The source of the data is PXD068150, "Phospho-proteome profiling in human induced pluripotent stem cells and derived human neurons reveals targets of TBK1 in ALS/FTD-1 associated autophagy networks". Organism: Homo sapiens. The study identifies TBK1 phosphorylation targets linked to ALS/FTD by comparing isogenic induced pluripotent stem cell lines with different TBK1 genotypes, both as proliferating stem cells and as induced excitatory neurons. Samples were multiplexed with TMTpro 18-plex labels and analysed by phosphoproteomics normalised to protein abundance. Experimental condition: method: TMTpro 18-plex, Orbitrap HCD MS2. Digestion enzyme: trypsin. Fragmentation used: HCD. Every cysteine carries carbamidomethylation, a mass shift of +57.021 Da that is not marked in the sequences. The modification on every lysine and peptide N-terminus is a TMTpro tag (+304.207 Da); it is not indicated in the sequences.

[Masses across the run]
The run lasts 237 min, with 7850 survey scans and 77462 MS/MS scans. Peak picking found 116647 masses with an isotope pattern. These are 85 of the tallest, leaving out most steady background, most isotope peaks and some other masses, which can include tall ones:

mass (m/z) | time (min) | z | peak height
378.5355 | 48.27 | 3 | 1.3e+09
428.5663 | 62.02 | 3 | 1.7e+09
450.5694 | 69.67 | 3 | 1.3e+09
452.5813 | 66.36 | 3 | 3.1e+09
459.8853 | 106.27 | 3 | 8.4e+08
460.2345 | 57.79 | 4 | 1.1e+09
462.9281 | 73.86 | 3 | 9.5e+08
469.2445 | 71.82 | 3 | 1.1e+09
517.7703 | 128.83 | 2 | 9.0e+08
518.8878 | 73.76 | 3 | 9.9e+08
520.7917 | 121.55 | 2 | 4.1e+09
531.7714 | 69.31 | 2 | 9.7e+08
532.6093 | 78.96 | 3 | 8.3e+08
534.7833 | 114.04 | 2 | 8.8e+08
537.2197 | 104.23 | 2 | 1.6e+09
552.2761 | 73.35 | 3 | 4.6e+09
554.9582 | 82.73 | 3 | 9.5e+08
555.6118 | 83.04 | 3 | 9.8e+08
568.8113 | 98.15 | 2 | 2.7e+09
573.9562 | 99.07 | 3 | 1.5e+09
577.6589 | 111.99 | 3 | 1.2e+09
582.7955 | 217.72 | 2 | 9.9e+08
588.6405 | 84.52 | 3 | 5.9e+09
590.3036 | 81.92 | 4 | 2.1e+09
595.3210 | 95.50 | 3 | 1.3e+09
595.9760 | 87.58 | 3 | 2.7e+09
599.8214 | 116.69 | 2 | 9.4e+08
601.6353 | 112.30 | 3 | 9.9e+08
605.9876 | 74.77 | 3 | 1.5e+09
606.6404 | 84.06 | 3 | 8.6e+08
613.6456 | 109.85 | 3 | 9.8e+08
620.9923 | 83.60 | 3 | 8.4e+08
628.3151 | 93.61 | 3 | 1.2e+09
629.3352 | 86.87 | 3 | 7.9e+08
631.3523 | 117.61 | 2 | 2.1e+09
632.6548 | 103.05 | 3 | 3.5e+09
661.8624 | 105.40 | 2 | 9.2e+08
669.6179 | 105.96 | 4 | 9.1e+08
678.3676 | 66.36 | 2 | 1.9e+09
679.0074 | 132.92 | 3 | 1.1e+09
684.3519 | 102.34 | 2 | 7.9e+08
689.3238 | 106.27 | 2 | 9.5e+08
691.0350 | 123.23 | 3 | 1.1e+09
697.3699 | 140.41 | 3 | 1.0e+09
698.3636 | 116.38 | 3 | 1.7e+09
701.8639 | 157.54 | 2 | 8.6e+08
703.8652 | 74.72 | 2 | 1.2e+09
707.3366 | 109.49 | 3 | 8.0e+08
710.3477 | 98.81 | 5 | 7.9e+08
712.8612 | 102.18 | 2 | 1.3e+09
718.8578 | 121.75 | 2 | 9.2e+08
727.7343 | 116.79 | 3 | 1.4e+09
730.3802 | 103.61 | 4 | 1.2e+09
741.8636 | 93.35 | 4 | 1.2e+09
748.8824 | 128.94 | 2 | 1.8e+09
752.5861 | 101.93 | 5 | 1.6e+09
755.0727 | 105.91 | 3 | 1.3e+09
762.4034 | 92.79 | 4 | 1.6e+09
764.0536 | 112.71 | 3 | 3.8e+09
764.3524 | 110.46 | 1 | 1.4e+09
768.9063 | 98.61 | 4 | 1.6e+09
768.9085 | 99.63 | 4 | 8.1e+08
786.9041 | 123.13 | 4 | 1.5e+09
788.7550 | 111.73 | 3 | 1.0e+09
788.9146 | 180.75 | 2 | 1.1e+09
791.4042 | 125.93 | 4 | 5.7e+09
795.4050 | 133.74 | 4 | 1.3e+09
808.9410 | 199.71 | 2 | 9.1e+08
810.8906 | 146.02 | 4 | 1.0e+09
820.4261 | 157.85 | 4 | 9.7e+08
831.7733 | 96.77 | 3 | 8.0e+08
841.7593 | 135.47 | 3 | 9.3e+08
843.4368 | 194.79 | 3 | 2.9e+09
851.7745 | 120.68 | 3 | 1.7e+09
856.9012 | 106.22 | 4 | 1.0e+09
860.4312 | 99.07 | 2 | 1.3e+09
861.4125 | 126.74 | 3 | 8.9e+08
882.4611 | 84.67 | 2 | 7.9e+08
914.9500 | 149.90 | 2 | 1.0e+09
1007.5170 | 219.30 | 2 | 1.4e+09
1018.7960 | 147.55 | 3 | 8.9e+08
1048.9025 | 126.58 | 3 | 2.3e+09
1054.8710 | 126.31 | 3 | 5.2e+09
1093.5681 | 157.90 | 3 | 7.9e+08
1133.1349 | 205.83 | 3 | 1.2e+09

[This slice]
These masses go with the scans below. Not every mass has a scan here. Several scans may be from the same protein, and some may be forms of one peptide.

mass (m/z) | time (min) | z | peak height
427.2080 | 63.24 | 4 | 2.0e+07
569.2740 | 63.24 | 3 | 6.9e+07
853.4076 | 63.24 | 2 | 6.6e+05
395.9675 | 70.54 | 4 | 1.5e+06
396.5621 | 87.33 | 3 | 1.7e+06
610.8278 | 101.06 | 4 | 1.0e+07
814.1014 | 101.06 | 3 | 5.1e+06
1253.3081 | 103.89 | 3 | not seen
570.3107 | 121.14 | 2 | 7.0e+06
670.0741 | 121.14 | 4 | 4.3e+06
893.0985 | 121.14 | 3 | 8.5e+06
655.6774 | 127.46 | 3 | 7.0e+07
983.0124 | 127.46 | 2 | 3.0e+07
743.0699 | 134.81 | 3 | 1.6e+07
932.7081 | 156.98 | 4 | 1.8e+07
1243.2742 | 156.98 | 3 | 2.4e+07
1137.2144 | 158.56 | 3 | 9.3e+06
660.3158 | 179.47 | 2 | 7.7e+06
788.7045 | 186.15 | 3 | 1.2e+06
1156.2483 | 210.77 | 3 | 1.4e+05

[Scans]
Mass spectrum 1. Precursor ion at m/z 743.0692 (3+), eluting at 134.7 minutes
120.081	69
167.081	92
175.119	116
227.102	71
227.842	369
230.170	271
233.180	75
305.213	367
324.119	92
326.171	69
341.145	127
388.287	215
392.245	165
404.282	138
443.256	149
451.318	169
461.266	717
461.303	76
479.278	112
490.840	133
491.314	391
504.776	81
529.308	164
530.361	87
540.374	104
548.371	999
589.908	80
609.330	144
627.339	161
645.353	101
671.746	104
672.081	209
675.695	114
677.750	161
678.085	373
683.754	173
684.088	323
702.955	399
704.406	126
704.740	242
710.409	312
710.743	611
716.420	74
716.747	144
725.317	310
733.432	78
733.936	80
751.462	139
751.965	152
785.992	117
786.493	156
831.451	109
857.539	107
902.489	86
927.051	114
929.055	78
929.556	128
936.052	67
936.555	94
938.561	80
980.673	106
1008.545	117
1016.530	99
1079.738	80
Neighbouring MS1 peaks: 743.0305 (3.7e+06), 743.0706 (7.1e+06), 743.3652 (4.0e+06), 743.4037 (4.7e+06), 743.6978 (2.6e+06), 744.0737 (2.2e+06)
Peak identities: 305.213: whole tag | 326.171: internal-PEV | 392.245: b1 | 451.318: y1 | 461.266: b2-98 | 490.840: y3^2 | 530.361: y2-18 | 540.374: y4^2 | 548.371: y2 | 589.908: y5^2 | 702.955: y7^2 | 710.409: precursor-98^3 | 710.743: precursor-98^3 M+1 | 725.317: b4-98 | 785.992: y9-98^2 | 786.493: y9-98^2 M+1 | 857.539: internal-PEVVK | 980.673: y3 | 1079.738: y4
Top hit: SS(ph)PS(ph)PEVVKPK (prob. 99%)

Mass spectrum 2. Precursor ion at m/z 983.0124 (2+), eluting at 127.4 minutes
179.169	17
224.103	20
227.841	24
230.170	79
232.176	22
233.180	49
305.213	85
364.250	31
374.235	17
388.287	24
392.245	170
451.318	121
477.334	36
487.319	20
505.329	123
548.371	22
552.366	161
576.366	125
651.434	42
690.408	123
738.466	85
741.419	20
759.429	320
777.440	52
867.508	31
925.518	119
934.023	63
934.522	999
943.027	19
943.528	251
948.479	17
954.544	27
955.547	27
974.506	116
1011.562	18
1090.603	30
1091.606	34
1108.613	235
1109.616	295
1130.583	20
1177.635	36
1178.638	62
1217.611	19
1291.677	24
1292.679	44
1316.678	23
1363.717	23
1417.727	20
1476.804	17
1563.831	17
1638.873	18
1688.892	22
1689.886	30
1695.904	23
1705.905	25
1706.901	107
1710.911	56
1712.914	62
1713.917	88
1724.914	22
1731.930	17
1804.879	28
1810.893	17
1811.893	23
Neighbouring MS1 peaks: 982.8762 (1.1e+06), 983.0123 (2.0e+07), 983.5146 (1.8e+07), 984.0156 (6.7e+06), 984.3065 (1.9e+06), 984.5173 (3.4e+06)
Peak identities: 305.213: whole tag | 364.250: a1 | 392.245: b1 | 451.318: y1 | 477.334: a2 | 487.319: b2-18 | 505.329: b2 | 548.371: a3 | 552.366: y2 | 576.366: b3 | 651.434: y3 | 690.408: b4 | 738.466: y4 | 759.429: b5-98 | 867.508: y5 | 934.023: precursor-98^2 | 954.544: y6 | 955.547: y6 M+1 | 1011.562: y7 | 1090.603: y8-18 | 1091.606: y8-18 M+1 | 1108.613: y8 | 1109.616: y8 M+1 | 1177.635: y9-98 | 1291.677: y10-98
Top hit: SLANS(ph)PGSESVTK (prob. 99%)

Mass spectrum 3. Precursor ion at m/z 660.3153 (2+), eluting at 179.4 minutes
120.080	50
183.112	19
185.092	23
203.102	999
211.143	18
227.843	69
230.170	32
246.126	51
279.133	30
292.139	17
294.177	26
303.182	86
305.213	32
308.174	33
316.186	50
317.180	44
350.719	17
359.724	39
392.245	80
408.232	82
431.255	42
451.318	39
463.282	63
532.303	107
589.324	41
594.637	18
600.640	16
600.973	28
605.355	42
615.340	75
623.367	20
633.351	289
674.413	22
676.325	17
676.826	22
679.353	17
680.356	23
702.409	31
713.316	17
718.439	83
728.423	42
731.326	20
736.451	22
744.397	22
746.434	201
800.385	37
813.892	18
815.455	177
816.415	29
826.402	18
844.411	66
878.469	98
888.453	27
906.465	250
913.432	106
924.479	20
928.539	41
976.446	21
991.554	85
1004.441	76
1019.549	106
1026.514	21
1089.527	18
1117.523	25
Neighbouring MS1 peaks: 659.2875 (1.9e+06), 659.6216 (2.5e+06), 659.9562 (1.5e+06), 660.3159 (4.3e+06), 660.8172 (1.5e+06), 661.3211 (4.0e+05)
Peak identities: 185.092: y2-18 | 203.102: y2 | 211.143: internal-LP | 305.213: whole tag | 316.186: y3 | 392.245: b1 | 463.282: b2 | 532.303: b3-98 | 633.351: b4-98 | 713.316: b4-18 | 731.326: b4 | 746.434: b5-98 | 816.415: a5 | 826.402: b5-18 | 844.411: b5 | 906.465: b6-98 | 976.446: a6 | 1004.441: b6 | 1019.549: b7-98 | 1089.527: a7 | 1117.523: b7
Top hit: SAS(ph)TLCLPS (prob. 98%)

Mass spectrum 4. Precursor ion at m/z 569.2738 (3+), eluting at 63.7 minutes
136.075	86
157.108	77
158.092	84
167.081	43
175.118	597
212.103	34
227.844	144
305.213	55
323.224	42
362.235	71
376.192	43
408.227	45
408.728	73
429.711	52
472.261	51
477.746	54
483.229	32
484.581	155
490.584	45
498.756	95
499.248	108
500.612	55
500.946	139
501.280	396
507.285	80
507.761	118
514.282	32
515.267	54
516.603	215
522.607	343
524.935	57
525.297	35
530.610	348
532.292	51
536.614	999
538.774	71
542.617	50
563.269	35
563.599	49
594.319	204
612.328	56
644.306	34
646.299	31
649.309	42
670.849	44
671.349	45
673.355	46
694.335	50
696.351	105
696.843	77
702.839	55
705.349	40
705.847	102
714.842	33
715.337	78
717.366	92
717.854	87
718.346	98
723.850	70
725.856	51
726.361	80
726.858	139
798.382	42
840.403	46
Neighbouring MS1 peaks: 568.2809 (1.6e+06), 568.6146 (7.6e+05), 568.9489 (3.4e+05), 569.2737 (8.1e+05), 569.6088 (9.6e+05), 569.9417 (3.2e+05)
Peak identities: 136.075: imm Y | 157.108: y1-18 | 158.092: y1-17 | 175.118: y1 | 305.213: whole tag | 362.235: b1 | 483.229: internal-PGRGD | 498.756: y9-18^2 | 499.248: y9-17^2 | 507.285: b2-18 | 507.761: y9^2 | 514.282: y4-18 | 515.267: y4-17 | 525.297: b2 | 532.292: y4 | 536.614: precursor-98^3 | 538.774: b8-98^2 | 563.269: precursor-18^3 | 563.599: precursor-17^3 | 594.319: b3-98 | 717.366: b11-98^2
Top hit: GYS(ph)PGRGDSNRR (prob. 90%)

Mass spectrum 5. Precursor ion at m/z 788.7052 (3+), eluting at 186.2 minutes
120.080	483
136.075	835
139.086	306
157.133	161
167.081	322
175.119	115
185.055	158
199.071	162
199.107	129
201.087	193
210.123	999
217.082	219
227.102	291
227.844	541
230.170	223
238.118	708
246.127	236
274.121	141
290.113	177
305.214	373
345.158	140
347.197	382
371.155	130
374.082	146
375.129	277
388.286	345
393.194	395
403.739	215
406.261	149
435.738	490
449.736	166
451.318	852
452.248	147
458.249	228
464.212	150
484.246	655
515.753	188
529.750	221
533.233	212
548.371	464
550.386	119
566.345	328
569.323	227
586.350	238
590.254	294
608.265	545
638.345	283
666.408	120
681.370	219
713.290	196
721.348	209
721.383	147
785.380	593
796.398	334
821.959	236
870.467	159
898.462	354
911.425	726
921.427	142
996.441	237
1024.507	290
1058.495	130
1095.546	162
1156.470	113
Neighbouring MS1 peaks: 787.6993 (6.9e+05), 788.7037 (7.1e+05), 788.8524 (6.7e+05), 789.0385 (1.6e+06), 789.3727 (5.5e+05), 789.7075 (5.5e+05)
Peak identities: 136.075: imm Y | 305.214: whole tag | 345.158: internal-CLA | 406.261: b1 | 451.318: y1 | 566.345: y2 | 569.323: b2 | 638.345: b3-98 | 681.370: y3 | 785.380: b4-98 | 796.398: y4 | 898.462: b5-98 | 911.425: y5 | 996.441: b5 | 1024.507: y6 | 1058.495: b6-98 | 1095.546: y7 | 1156.470: b6
Top hit: TYS(ph)M(ox)ICLAIDDDDK (prob. 99%)

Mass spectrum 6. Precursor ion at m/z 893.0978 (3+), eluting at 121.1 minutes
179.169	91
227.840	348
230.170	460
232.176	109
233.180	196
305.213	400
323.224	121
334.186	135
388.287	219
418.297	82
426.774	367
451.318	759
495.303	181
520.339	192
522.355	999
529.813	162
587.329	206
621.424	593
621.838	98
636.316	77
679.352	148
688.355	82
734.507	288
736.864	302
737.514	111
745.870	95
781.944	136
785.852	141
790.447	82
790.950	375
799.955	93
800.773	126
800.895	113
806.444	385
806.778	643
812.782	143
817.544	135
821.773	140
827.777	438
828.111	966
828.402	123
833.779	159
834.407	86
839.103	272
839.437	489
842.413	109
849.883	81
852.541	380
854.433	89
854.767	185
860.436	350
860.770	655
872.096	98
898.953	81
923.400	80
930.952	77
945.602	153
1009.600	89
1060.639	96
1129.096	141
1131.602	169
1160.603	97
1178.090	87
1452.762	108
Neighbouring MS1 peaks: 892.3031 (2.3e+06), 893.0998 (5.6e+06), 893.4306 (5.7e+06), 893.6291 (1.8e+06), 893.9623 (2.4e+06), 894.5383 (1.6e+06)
Peak identities: 305.213: whole tag | 426.774: b2^2 | 451.318: y1 | 495.303: b3^2 | 522.355: y2 | 529.813: b4-98^2 | 587.329: b5-98^2 | 621.424: y3 | 636.316: b5^2 | 734.507: y4 | 737.514: b1 | 785.852: b8-98^2 | 817.544: y5-64 | 849.883: b9-98^2 | 852.541: b2 | 860.436: precursor-98^3 | 860.770: precursor-98^3 M+1 | 923.400: b10-98^2 | 945.602: y6-64 | 1009.600: y6
Top hit: KDHS(ph)DS(ph)DDQM(ox)LVAK (prob. 99%)

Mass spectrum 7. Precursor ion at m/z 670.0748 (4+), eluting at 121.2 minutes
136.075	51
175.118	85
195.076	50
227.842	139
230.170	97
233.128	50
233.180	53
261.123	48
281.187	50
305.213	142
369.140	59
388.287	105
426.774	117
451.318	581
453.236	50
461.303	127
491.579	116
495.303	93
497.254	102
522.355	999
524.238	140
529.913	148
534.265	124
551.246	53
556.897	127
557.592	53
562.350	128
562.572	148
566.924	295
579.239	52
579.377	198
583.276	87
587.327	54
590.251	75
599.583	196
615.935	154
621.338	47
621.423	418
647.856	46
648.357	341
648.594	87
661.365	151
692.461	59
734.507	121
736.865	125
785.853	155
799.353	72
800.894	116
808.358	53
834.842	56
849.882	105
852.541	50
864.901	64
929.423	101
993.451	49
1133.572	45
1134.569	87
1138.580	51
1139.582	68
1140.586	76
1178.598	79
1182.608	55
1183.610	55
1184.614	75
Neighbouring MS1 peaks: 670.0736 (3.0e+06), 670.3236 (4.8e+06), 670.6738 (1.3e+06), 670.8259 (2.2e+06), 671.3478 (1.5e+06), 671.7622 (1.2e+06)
The same neutral mass as scan 6, in a different charge state and at about the same time. Shared peaks include that scan's b2, b2^2, b3^2, y1, y2, y3 and y4.
Peak identities: 305.213: whole tag | 426.774: b2^2 | 451.318: y1 | 495.303: b3^2 | 522.355: y2 | 556.897: b8^3 | 587.327: b5-98^2 | 599.583: b9^3 | 621.423: y3 | 648.594: b10^3 | 734.507: y4 | 785.853: b8-98^2 | 834.842: b8^2 | 849.882: b9-98^2 | 852.541: b2 | 1138.580: b4-18 | 1139.582: b4-18 M+1 | 1140.586: b4-18 M+2
Top hit: KDHS(ph)DS(ph)DDQM(ox)LVAK (prob. 99%)

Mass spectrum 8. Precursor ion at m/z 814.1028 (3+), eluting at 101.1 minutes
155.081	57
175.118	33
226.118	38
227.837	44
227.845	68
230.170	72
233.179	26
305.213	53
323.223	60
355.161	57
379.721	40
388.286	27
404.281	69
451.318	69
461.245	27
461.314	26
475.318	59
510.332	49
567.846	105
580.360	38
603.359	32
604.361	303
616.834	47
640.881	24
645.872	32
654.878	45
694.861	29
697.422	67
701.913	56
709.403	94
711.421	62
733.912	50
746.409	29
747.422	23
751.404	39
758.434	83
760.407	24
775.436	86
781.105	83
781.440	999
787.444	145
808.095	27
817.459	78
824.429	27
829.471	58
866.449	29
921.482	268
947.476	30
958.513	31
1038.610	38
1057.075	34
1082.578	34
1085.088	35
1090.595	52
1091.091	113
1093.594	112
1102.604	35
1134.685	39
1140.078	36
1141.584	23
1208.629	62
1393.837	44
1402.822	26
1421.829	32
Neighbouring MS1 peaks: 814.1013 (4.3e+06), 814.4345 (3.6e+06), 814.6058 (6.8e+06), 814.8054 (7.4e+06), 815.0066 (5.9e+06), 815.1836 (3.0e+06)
Peak identities: 305.213: whole tag | 451.318: y1 | 461.245: y5^2 | 461.314: b1 | 510.332: b4-98^2 | 567.846: b5-98^2 | 580.360: y2 | 616.834: b5^2 | 654.878: b7-98^2 | 694.861: b7-18^2 | 709.403: y3 | 711.421: b8-98^2 | 751.404: b8-18^2 | 760.407: b8^2 | 781.440: precursor-98^3 | 808.095: precursor-18^3 | 817.459: b10-98^2 | 824.429: y4 | 866.449: b10^2 | 921.482: y5 | 1134.685: b5-98 | 1208.629: y8 | 1421.829: b8-98
Top hit: RKGS(ph)DSSIPDEEK (prob. 99%)

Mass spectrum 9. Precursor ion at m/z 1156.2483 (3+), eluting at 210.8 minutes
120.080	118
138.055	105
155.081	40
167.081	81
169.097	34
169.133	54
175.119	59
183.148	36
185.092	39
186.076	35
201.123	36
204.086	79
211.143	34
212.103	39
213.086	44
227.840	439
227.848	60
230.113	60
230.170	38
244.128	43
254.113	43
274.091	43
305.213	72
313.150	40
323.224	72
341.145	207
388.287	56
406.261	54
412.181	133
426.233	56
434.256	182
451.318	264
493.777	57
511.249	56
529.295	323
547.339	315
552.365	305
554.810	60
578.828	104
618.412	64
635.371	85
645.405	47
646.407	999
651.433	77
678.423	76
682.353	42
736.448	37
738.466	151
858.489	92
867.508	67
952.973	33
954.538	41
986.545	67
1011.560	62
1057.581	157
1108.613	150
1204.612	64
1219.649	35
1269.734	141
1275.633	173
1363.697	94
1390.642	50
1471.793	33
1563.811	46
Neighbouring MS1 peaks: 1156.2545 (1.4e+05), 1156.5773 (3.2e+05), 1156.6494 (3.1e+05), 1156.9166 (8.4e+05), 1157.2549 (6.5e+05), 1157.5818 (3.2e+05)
Peak identities: 120.080: imm F | 155.081: internal-PG | 185.092: internal-PD-28 | 201.123: internal-IS | 213.086: internal-PD | 305.213: whole tag | 341.145: internal-PDQ | 406.261: a1 | 412.181: internal-PDQA | 434.256: b1 | 451.318: y1 | 511.249: internal-PDQAV | 547.339: b2 | 552.365: y2 | 554.810: y8^2 | 618.412: a3 | 646.407: b3 | 651.433: y3 | 738.466: y4 | 858.489: b5 | 867.508: y5 | 954.538: y6 | 986.545: b6 | 1011.560: y7 | 1057.581: b7 | 1108.613: y8 | 1269.734: b9 | 1471.793: b11
Top hit: ELVPDQAVISDSTFSLANS(ph)PGSESVTK (prob. 35%); or ELVPDQAVISDS(ph)TFSLANSPGSESVTK (prob. 25%); or ELVPDQAVISDSTFS(ph)LANSPGSESVTK (prob. 20%); or ELVPDQAVISDST(ph)FSLANSPGSESVTK (prob. 10%)

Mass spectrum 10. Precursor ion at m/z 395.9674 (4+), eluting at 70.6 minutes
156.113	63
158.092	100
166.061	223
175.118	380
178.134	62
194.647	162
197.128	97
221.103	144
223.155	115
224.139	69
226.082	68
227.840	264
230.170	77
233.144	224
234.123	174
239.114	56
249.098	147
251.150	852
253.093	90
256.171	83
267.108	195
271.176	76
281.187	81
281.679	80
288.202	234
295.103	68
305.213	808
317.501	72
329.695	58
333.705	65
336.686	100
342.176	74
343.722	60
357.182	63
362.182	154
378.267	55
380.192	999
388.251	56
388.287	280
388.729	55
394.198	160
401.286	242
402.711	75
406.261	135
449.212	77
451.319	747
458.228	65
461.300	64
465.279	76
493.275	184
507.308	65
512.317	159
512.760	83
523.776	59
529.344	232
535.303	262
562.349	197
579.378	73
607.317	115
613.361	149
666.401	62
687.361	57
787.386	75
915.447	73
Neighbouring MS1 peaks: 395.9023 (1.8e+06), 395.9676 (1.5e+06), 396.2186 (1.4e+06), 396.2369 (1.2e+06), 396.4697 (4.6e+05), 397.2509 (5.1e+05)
Peak identities: 158.092: y1-17 | 175.118: y1 | 271.176: y2-17 | 288.202: y2 | 305.213: whole tag | 333.705: y5^2 | 336.686: b3^2 | 378.267: a1 | 394.198: b4^2 | 401.286: y3 | 406.261: b1 | 458.228: b5^2 | 507.308: a2 | 512.317: y4-17 | 523.776: y8^2 | 529.344: y4 | 535.303: b2 | 666.401: y5 | 787.386: b4 | 915.447: b5
Top hit: TEHDQHQLLR (prob. 99%)

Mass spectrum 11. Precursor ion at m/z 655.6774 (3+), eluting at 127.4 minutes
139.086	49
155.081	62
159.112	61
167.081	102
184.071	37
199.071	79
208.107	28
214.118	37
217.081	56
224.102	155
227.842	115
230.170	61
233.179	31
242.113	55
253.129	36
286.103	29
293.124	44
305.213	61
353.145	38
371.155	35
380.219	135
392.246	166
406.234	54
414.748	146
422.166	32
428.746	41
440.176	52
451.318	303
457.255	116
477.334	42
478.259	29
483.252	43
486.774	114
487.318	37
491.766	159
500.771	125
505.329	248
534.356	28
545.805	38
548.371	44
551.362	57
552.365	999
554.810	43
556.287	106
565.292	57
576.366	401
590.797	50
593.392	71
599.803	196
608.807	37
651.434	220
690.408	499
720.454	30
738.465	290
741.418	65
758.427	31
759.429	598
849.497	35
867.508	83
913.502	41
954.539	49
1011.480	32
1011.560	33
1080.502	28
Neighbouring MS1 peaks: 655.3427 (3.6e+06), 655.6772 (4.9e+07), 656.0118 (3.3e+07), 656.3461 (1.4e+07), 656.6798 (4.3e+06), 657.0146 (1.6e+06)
Same neutral mass as scan 2, in a different charge state and at about the same time. Recurring here: scan 2's b4, y1, y2, y3, y4, y5, y6 and y7.
Peak identities: 155.081: internal-PG | 199.071: internal-SE-18 | 217.081: internal-SE | 224.102: internal-PGS-18 | 242.113: internal-PGS | 305.213: whole tag | 371.155: internal-PGSE | 392.246: b1 | 451.318: y1 | 477.334: a2 | 487.318: b2-18 | 505.329: b2 | 534.356: y2-18 | 545.805: y8-18^2 | 548.371: a3 | 552.365: y2 | 554.810: y8^2 | 576.366: b3 | 651.434: y3 | 690.408: b4 | 720.454: y4-18 | 738.465: y4 | 759.429: b5-98 | 849.497: y5-18 | 867.508: y5 | 913.502: b7-98 | 954.539: y6 | 1011.480: b7 | 1011.560: y7 | 1080.502: b8-18
Top hit: SLANS(ph)PGSESVTK (prob. 99%)

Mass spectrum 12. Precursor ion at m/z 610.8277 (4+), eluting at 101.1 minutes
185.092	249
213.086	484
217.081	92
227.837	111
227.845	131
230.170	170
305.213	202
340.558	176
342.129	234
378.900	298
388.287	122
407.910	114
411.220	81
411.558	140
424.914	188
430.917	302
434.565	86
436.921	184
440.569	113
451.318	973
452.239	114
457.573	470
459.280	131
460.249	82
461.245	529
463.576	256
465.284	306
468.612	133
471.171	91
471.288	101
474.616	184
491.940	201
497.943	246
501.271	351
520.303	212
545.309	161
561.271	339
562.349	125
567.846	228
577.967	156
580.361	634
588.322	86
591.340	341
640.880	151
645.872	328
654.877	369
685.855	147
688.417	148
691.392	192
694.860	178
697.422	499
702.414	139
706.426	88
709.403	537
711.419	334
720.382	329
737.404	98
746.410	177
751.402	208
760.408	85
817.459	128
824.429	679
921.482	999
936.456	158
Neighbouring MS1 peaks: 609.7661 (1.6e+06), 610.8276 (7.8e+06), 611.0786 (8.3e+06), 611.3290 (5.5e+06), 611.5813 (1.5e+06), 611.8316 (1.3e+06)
The same neutral mass as scan 8, in a different charge state and at about the same time. Shared peaks include scan 8's b8^2, y1, y2, y3, y4, y5 and y5^2.
Peak identities: 185.092: internal-PD-28 | 213.086: internal-PD | 305.213: whole tag | 342.129: internal-PDE | 411.558: b5^3 | 440.569: b6^3 | 451.318: y1 | 452.239: y5-18^2 | 461.245: y5^2 | 471.171: internal-PDEE | 562.349: y2-18 | 567.846: b5-98^2 | 577.967: b10^3 | 580.361: y2 | 654.877: b7-98^2 | 691.392: y3-18 | 694.860: b7-18^2 | 709.403: y3 | 711.419: b8-98^2 | 751.402: b8-18^2 | 760.408: b8^2 | 817.459: b10-98^2 | 824.429: y4 | 921.482: y5
Top hit: RKGS(ph)DSSIPDEEK (prob. 75%); or RKGSDS(ph)SIPDEEK (prob. 10%); or RKGSDSS(ph)IPDEEK (prob. 10%)

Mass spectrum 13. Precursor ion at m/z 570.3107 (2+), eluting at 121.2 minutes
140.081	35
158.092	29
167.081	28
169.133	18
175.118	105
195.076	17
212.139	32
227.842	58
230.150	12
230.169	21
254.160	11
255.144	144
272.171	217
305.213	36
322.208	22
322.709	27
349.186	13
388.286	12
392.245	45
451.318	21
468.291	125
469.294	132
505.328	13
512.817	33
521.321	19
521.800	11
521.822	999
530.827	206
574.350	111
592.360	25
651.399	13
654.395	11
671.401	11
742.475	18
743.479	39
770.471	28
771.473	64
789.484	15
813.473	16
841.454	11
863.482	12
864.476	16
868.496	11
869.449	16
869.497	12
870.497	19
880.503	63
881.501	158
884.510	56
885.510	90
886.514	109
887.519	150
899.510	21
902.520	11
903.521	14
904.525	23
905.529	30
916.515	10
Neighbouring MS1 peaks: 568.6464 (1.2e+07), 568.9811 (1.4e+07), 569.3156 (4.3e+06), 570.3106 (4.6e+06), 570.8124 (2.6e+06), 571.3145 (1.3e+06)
Peak identities: 158.092: y1-17 | 175.118: y1 | 254.160: y2-18 | 255.144: y2-17 | 272.171: y2 | 305.213: whole tag | 392.245: b1 | 468.291: y4 | 505.328: b2 | 521.321: precursor-98^2 | 574.350: b3-98 | 671.401: b4-98 | 770.471: b5-98
Top hit: SLS(ph)PVPR (prob. 99%)

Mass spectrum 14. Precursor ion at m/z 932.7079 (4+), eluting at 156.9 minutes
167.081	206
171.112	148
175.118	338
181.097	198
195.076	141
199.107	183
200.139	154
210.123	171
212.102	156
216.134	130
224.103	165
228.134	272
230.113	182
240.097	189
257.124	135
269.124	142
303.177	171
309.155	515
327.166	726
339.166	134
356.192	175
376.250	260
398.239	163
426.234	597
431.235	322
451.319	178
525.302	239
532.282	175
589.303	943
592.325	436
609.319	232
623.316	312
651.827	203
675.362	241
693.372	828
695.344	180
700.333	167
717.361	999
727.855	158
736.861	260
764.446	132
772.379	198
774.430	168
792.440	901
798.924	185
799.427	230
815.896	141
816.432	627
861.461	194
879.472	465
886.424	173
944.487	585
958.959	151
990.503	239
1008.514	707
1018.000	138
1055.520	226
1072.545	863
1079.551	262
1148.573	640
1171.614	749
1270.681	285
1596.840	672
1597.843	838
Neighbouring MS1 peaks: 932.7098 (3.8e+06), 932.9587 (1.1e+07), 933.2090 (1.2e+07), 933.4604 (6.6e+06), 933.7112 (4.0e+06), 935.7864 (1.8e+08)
Peak identities: 171.112: internal-PT-28 | 175.118: y1 | 181.097: internal-PT-18 | 199.107: internal-PT | 200.139: internal-QV-28 | 212.102: internal-QT-18 | 228.134: internal-QV | 230.113: internal-QT | 257.124: internal-QQ | 303.177: y2 | 309.155: internal-PTQ-18 | 327.166: internal-PTQ | 356.192: internal-VQQ | 376.250: b1 | 426.234: internal-VPTQ | 431.235: y3 | 525.302: internal-PTQVV | 532.282: y4 | 589.303: y5 | 592.325: b3 | 675.362: b4-18 | 693.372: b4 | 700.333: y6-17 | 717.361: y6 | 764.446: a5 | 774.430: b5-18 | 792.440: b5 | 798.924: y14^2 | 799.427: y14^2 M+1 | 816.432: y7 | 861.461: b6-18 | 879.472: b6 | 944.487: y8 | 990.503: b7-18 | 1008.514: b7 | 1055.520: y9-17 | 1072.545: y9 | 1079.551: b8 | 1148.573: b9-98 | 1171.614: y10 | 1270.681: y11 | 1596.840: y14 | 1597.843: y14 M+1
Top hit: ASETVSEAS(ph)PGSTASQTGVPTQVVQQVQGTQQR (prob. 98%)

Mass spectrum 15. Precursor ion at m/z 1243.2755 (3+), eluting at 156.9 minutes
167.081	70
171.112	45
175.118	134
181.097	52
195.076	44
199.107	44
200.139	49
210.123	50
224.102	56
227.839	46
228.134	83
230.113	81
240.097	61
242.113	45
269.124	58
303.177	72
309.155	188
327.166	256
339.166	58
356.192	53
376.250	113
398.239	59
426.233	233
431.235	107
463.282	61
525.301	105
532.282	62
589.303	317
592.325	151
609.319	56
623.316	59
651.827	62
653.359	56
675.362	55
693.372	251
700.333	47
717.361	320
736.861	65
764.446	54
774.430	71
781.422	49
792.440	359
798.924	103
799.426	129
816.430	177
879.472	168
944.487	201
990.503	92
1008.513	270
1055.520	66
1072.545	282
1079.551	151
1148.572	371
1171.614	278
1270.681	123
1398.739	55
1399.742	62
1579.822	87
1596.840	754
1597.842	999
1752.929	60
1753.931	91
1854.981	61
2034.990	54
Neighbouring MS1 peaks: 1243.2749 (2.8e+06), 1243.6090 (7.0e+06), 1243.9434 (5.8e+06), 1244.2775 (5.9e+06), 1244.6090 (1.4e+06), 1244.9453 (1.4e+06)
The same neutral mass as scan 14, in a different charge state and at about the same time. Recurring here: scan 14's y6, y7, y8, y9, y10, y11, y14 and y14^2.
Peak identities: 171.112: internal-PT-28 | 175.118: y1 | 181.097: internal-PT-18 | 199.107: internal-PT | 200.139: internal-QV-28 | 224.102: internal-PGS-18 | 228.134: internal-QV | 230.113: internal-QT | 242.113: internal-PGS | 303.177: y2 | 309.155: internal-PTQ-18 | 327.166: internal-PTQ | 356.192: internal-VQQ | 376.250: b1 | 426.233: internal-VPTQ | 431.235: y3 | 463.282: b2 | 525.301: internal-PTQVV | 532.282: y4 | 589.303: y5 | 592.325: b3 | 653.359: internal-PTQVVQ | 675.362: b4-18 | 693.372: b4 | 700.333: y6-17 | 717.361: y6 | 764.446: a5 | 774.430: b5-18 | 792.440: b5 | 798.924: y14^2 | 799.426: y14^2 M+1 | 816.430: y7 | 879.472: b6 | 944.487: y8 | 990.503: b7-18 | 1008.513: b7 | 1055.520: y9-17 | 1072.545: y9 | 1079.551: b8 | 1148.572: b9-98 | 1171.614: y10 | 1270.681: y11 | 1398.739: y12 | 1399.742: y12 M+1 | 1579.822: y14-17 | 1596.840: y14 | 1597.842: y14 M+1 | 1752.929: y16 | 1753.931: y16 M+1
Top hit: ASETVSEAS(ph)PGSTASQTGVPTQVVQQVQGTQQR (prob. 98%)

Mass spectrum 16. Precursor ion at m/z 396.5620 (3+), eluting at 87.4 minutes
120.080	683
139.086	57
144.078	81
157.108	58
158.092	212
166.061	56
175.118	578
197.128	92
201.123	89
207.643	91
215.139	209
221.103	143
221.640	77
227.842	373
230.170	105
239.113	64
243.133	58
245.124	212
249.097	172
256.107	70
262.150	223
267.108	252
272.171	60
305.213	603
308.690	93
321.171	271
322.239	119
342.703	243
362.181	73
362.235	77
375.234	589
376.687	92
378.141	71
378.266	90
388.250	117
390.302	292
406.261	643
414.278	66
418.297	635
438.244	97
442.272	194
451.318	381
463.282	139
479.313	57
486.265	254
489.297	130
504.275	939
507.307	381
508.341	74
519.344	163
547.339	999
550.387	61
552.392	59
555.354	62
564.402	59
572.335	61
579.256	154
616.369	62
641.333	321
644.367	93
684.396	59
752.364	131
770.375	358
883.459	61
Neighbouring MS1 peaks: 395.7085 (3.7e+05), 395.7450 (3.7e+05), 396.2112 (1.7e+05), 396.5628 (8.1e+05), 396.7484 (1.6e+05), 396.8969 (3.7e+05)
Peak identities: 157.108: y1-18 | 158.092: y1-17 | 175.118: y1 | 201.123: internal-LS | 215.139: internal-EL-28 | 239.113: internal-EH-28 | 243.133: internal-EL | 245.124: y2-17 | 249.097: internal-EH-18 | 262.150: y2 | 267.108: internal-EH | 305.213: whole tag | 321.171: y5^2 | 342.703: b3^2 | 375.234: y3 | 376.687: y6-18^2 | 390.302: a1 | 418.297: b1 | 486.265: y4-18 | 504.275: y4 | 519.344: a2 | 547.339: b2 | 641.333: y5 | 684.396: b3 | 752.364: y6-18 | 770.375: y6
Top hit: IEHELSR (prob. 99%)

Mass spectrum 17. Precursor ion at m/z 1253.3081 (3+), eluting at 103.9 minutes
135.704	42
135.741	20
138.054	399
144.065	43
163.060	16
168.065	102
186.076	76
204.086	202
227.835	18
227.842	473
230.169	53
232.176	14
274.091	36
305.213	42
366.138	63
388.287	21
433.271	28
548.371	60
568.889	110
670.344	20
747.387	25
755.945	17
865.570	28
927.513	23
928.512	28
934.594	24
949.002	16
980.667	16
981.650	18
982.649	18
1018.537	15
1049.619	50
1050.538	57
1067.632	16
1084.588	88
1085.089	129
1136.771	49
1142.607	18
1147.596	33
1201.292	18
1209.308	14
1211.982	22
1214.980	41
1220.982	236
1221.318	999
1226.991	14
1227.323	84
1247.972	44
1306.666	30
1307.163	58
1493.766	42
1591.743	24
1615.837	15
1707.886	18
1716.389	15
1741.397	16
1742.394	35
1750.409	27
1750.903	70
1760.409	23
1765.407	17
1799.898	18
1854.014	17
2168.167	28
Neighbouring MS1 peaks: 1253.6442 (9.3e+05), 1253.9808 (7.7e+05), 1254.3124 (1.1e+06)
Peak identities: none made
Top hit: not identified

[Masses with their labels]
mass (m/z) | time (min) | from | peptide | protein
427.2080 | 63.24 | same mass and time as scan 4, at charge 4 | GYS(ph)PGRGDSNRR | BCLAF3
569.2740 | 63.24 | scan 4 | GYS(ph)PGRGDSNRR | BCLAF3
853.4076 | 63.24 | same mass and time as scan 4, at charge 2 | GYS(ph)PGRGDSNRR | BCLAF3
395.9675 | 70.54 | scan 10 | TEHDQHQLLR | GPATCH2
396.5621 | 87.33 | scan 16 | IEHELSR | JMJD1C
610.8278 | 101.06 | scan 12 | RKGS(ph)DSSIPDEEK (site uncertain) | JMJD1C
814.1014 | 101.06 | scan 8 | RKGS(ph)DSSIPDEEK | JMJD1C
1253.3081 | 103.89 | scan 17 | not assigned | -
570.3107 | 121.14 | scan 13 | SLS(ph)PVPR | BCLAF3
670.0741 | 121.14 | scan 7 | KDHS(ph)DS(ph)DDQM(ox)LVAK | GPATCH2
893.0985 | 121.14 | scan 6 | KDHS(ph)DS(ph)DDQM(ox)LVAK | GPATCH2
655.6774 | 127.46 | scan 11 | SLANS(ph)PGSESVTK | AKAP13
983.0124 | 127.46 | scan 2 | SLANS(ph)PGSESVTK | AKAP13
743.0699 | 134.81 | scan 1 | SS(ph)PS(ph)PEVVKPK | JMJD1C
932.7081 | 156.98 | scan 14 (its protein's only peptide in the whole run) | ASETVSEAS(ph)PGSTASQTGVPTQVVQQVQGTQQR | RFX1 (rests on one peptide)
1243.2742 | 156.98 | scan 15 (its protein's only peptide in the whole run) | ASETVSEAS(ph)PGSTASQTGVPTQVVQQVQGTQQR | RFX1 (rests on one peptide)
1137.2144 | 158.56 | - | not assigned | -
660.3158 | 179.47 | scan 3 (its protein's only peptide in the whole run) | SAS(ph)TLCLPS | RHPN2 (or a close relative) (rests on one peptide)
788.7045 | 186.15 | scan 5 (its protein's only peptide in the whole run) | TYS(ph)M(ox)ICLAIDDDDK | RHPN2 (rests on one peptide)
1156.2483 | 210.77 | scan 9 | ELVPDQAVISDSTFSLANS(ph)PGSESVTK (site uncertain) | AKAP13

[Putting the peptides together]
- Scans 1, 8, 12 and 16: 3 peptides of Probable JmjC domain-containing histone demethylation protein 2C (JMJD1C, Q15652). These scans cover residues 314-326, 638-648 and 677-683 of its 2540 residues.
- Scans 2, 9 and 11: 2 peptides of A-kinase anchor protein 13 (AKAP13, Q12802). These scans cover residues 772-798 of its 2813 residues.
- Scans 3 and 5: 2 peptides of Rhophilin-2 (RHPN2, Q8IUC4). These scans cover residues 614-627 and 652-660 of its 686 residues. 1 of the peptides could also come from a close relative.
- Scans 4 and 13: 2 peptides of BCLAF1 and THRAP3 family member 3 (BCLAF3, A2AJT9). These scans cover residues 15-21 and 98-109 of its 711 residues.
- Scans 6, 7 and 10: 2 peptides of G patch domain-containing protein 2 (GPATCH2, Q9NW75). These scans cover residues 112-125 and 398-407 of its 528 residues.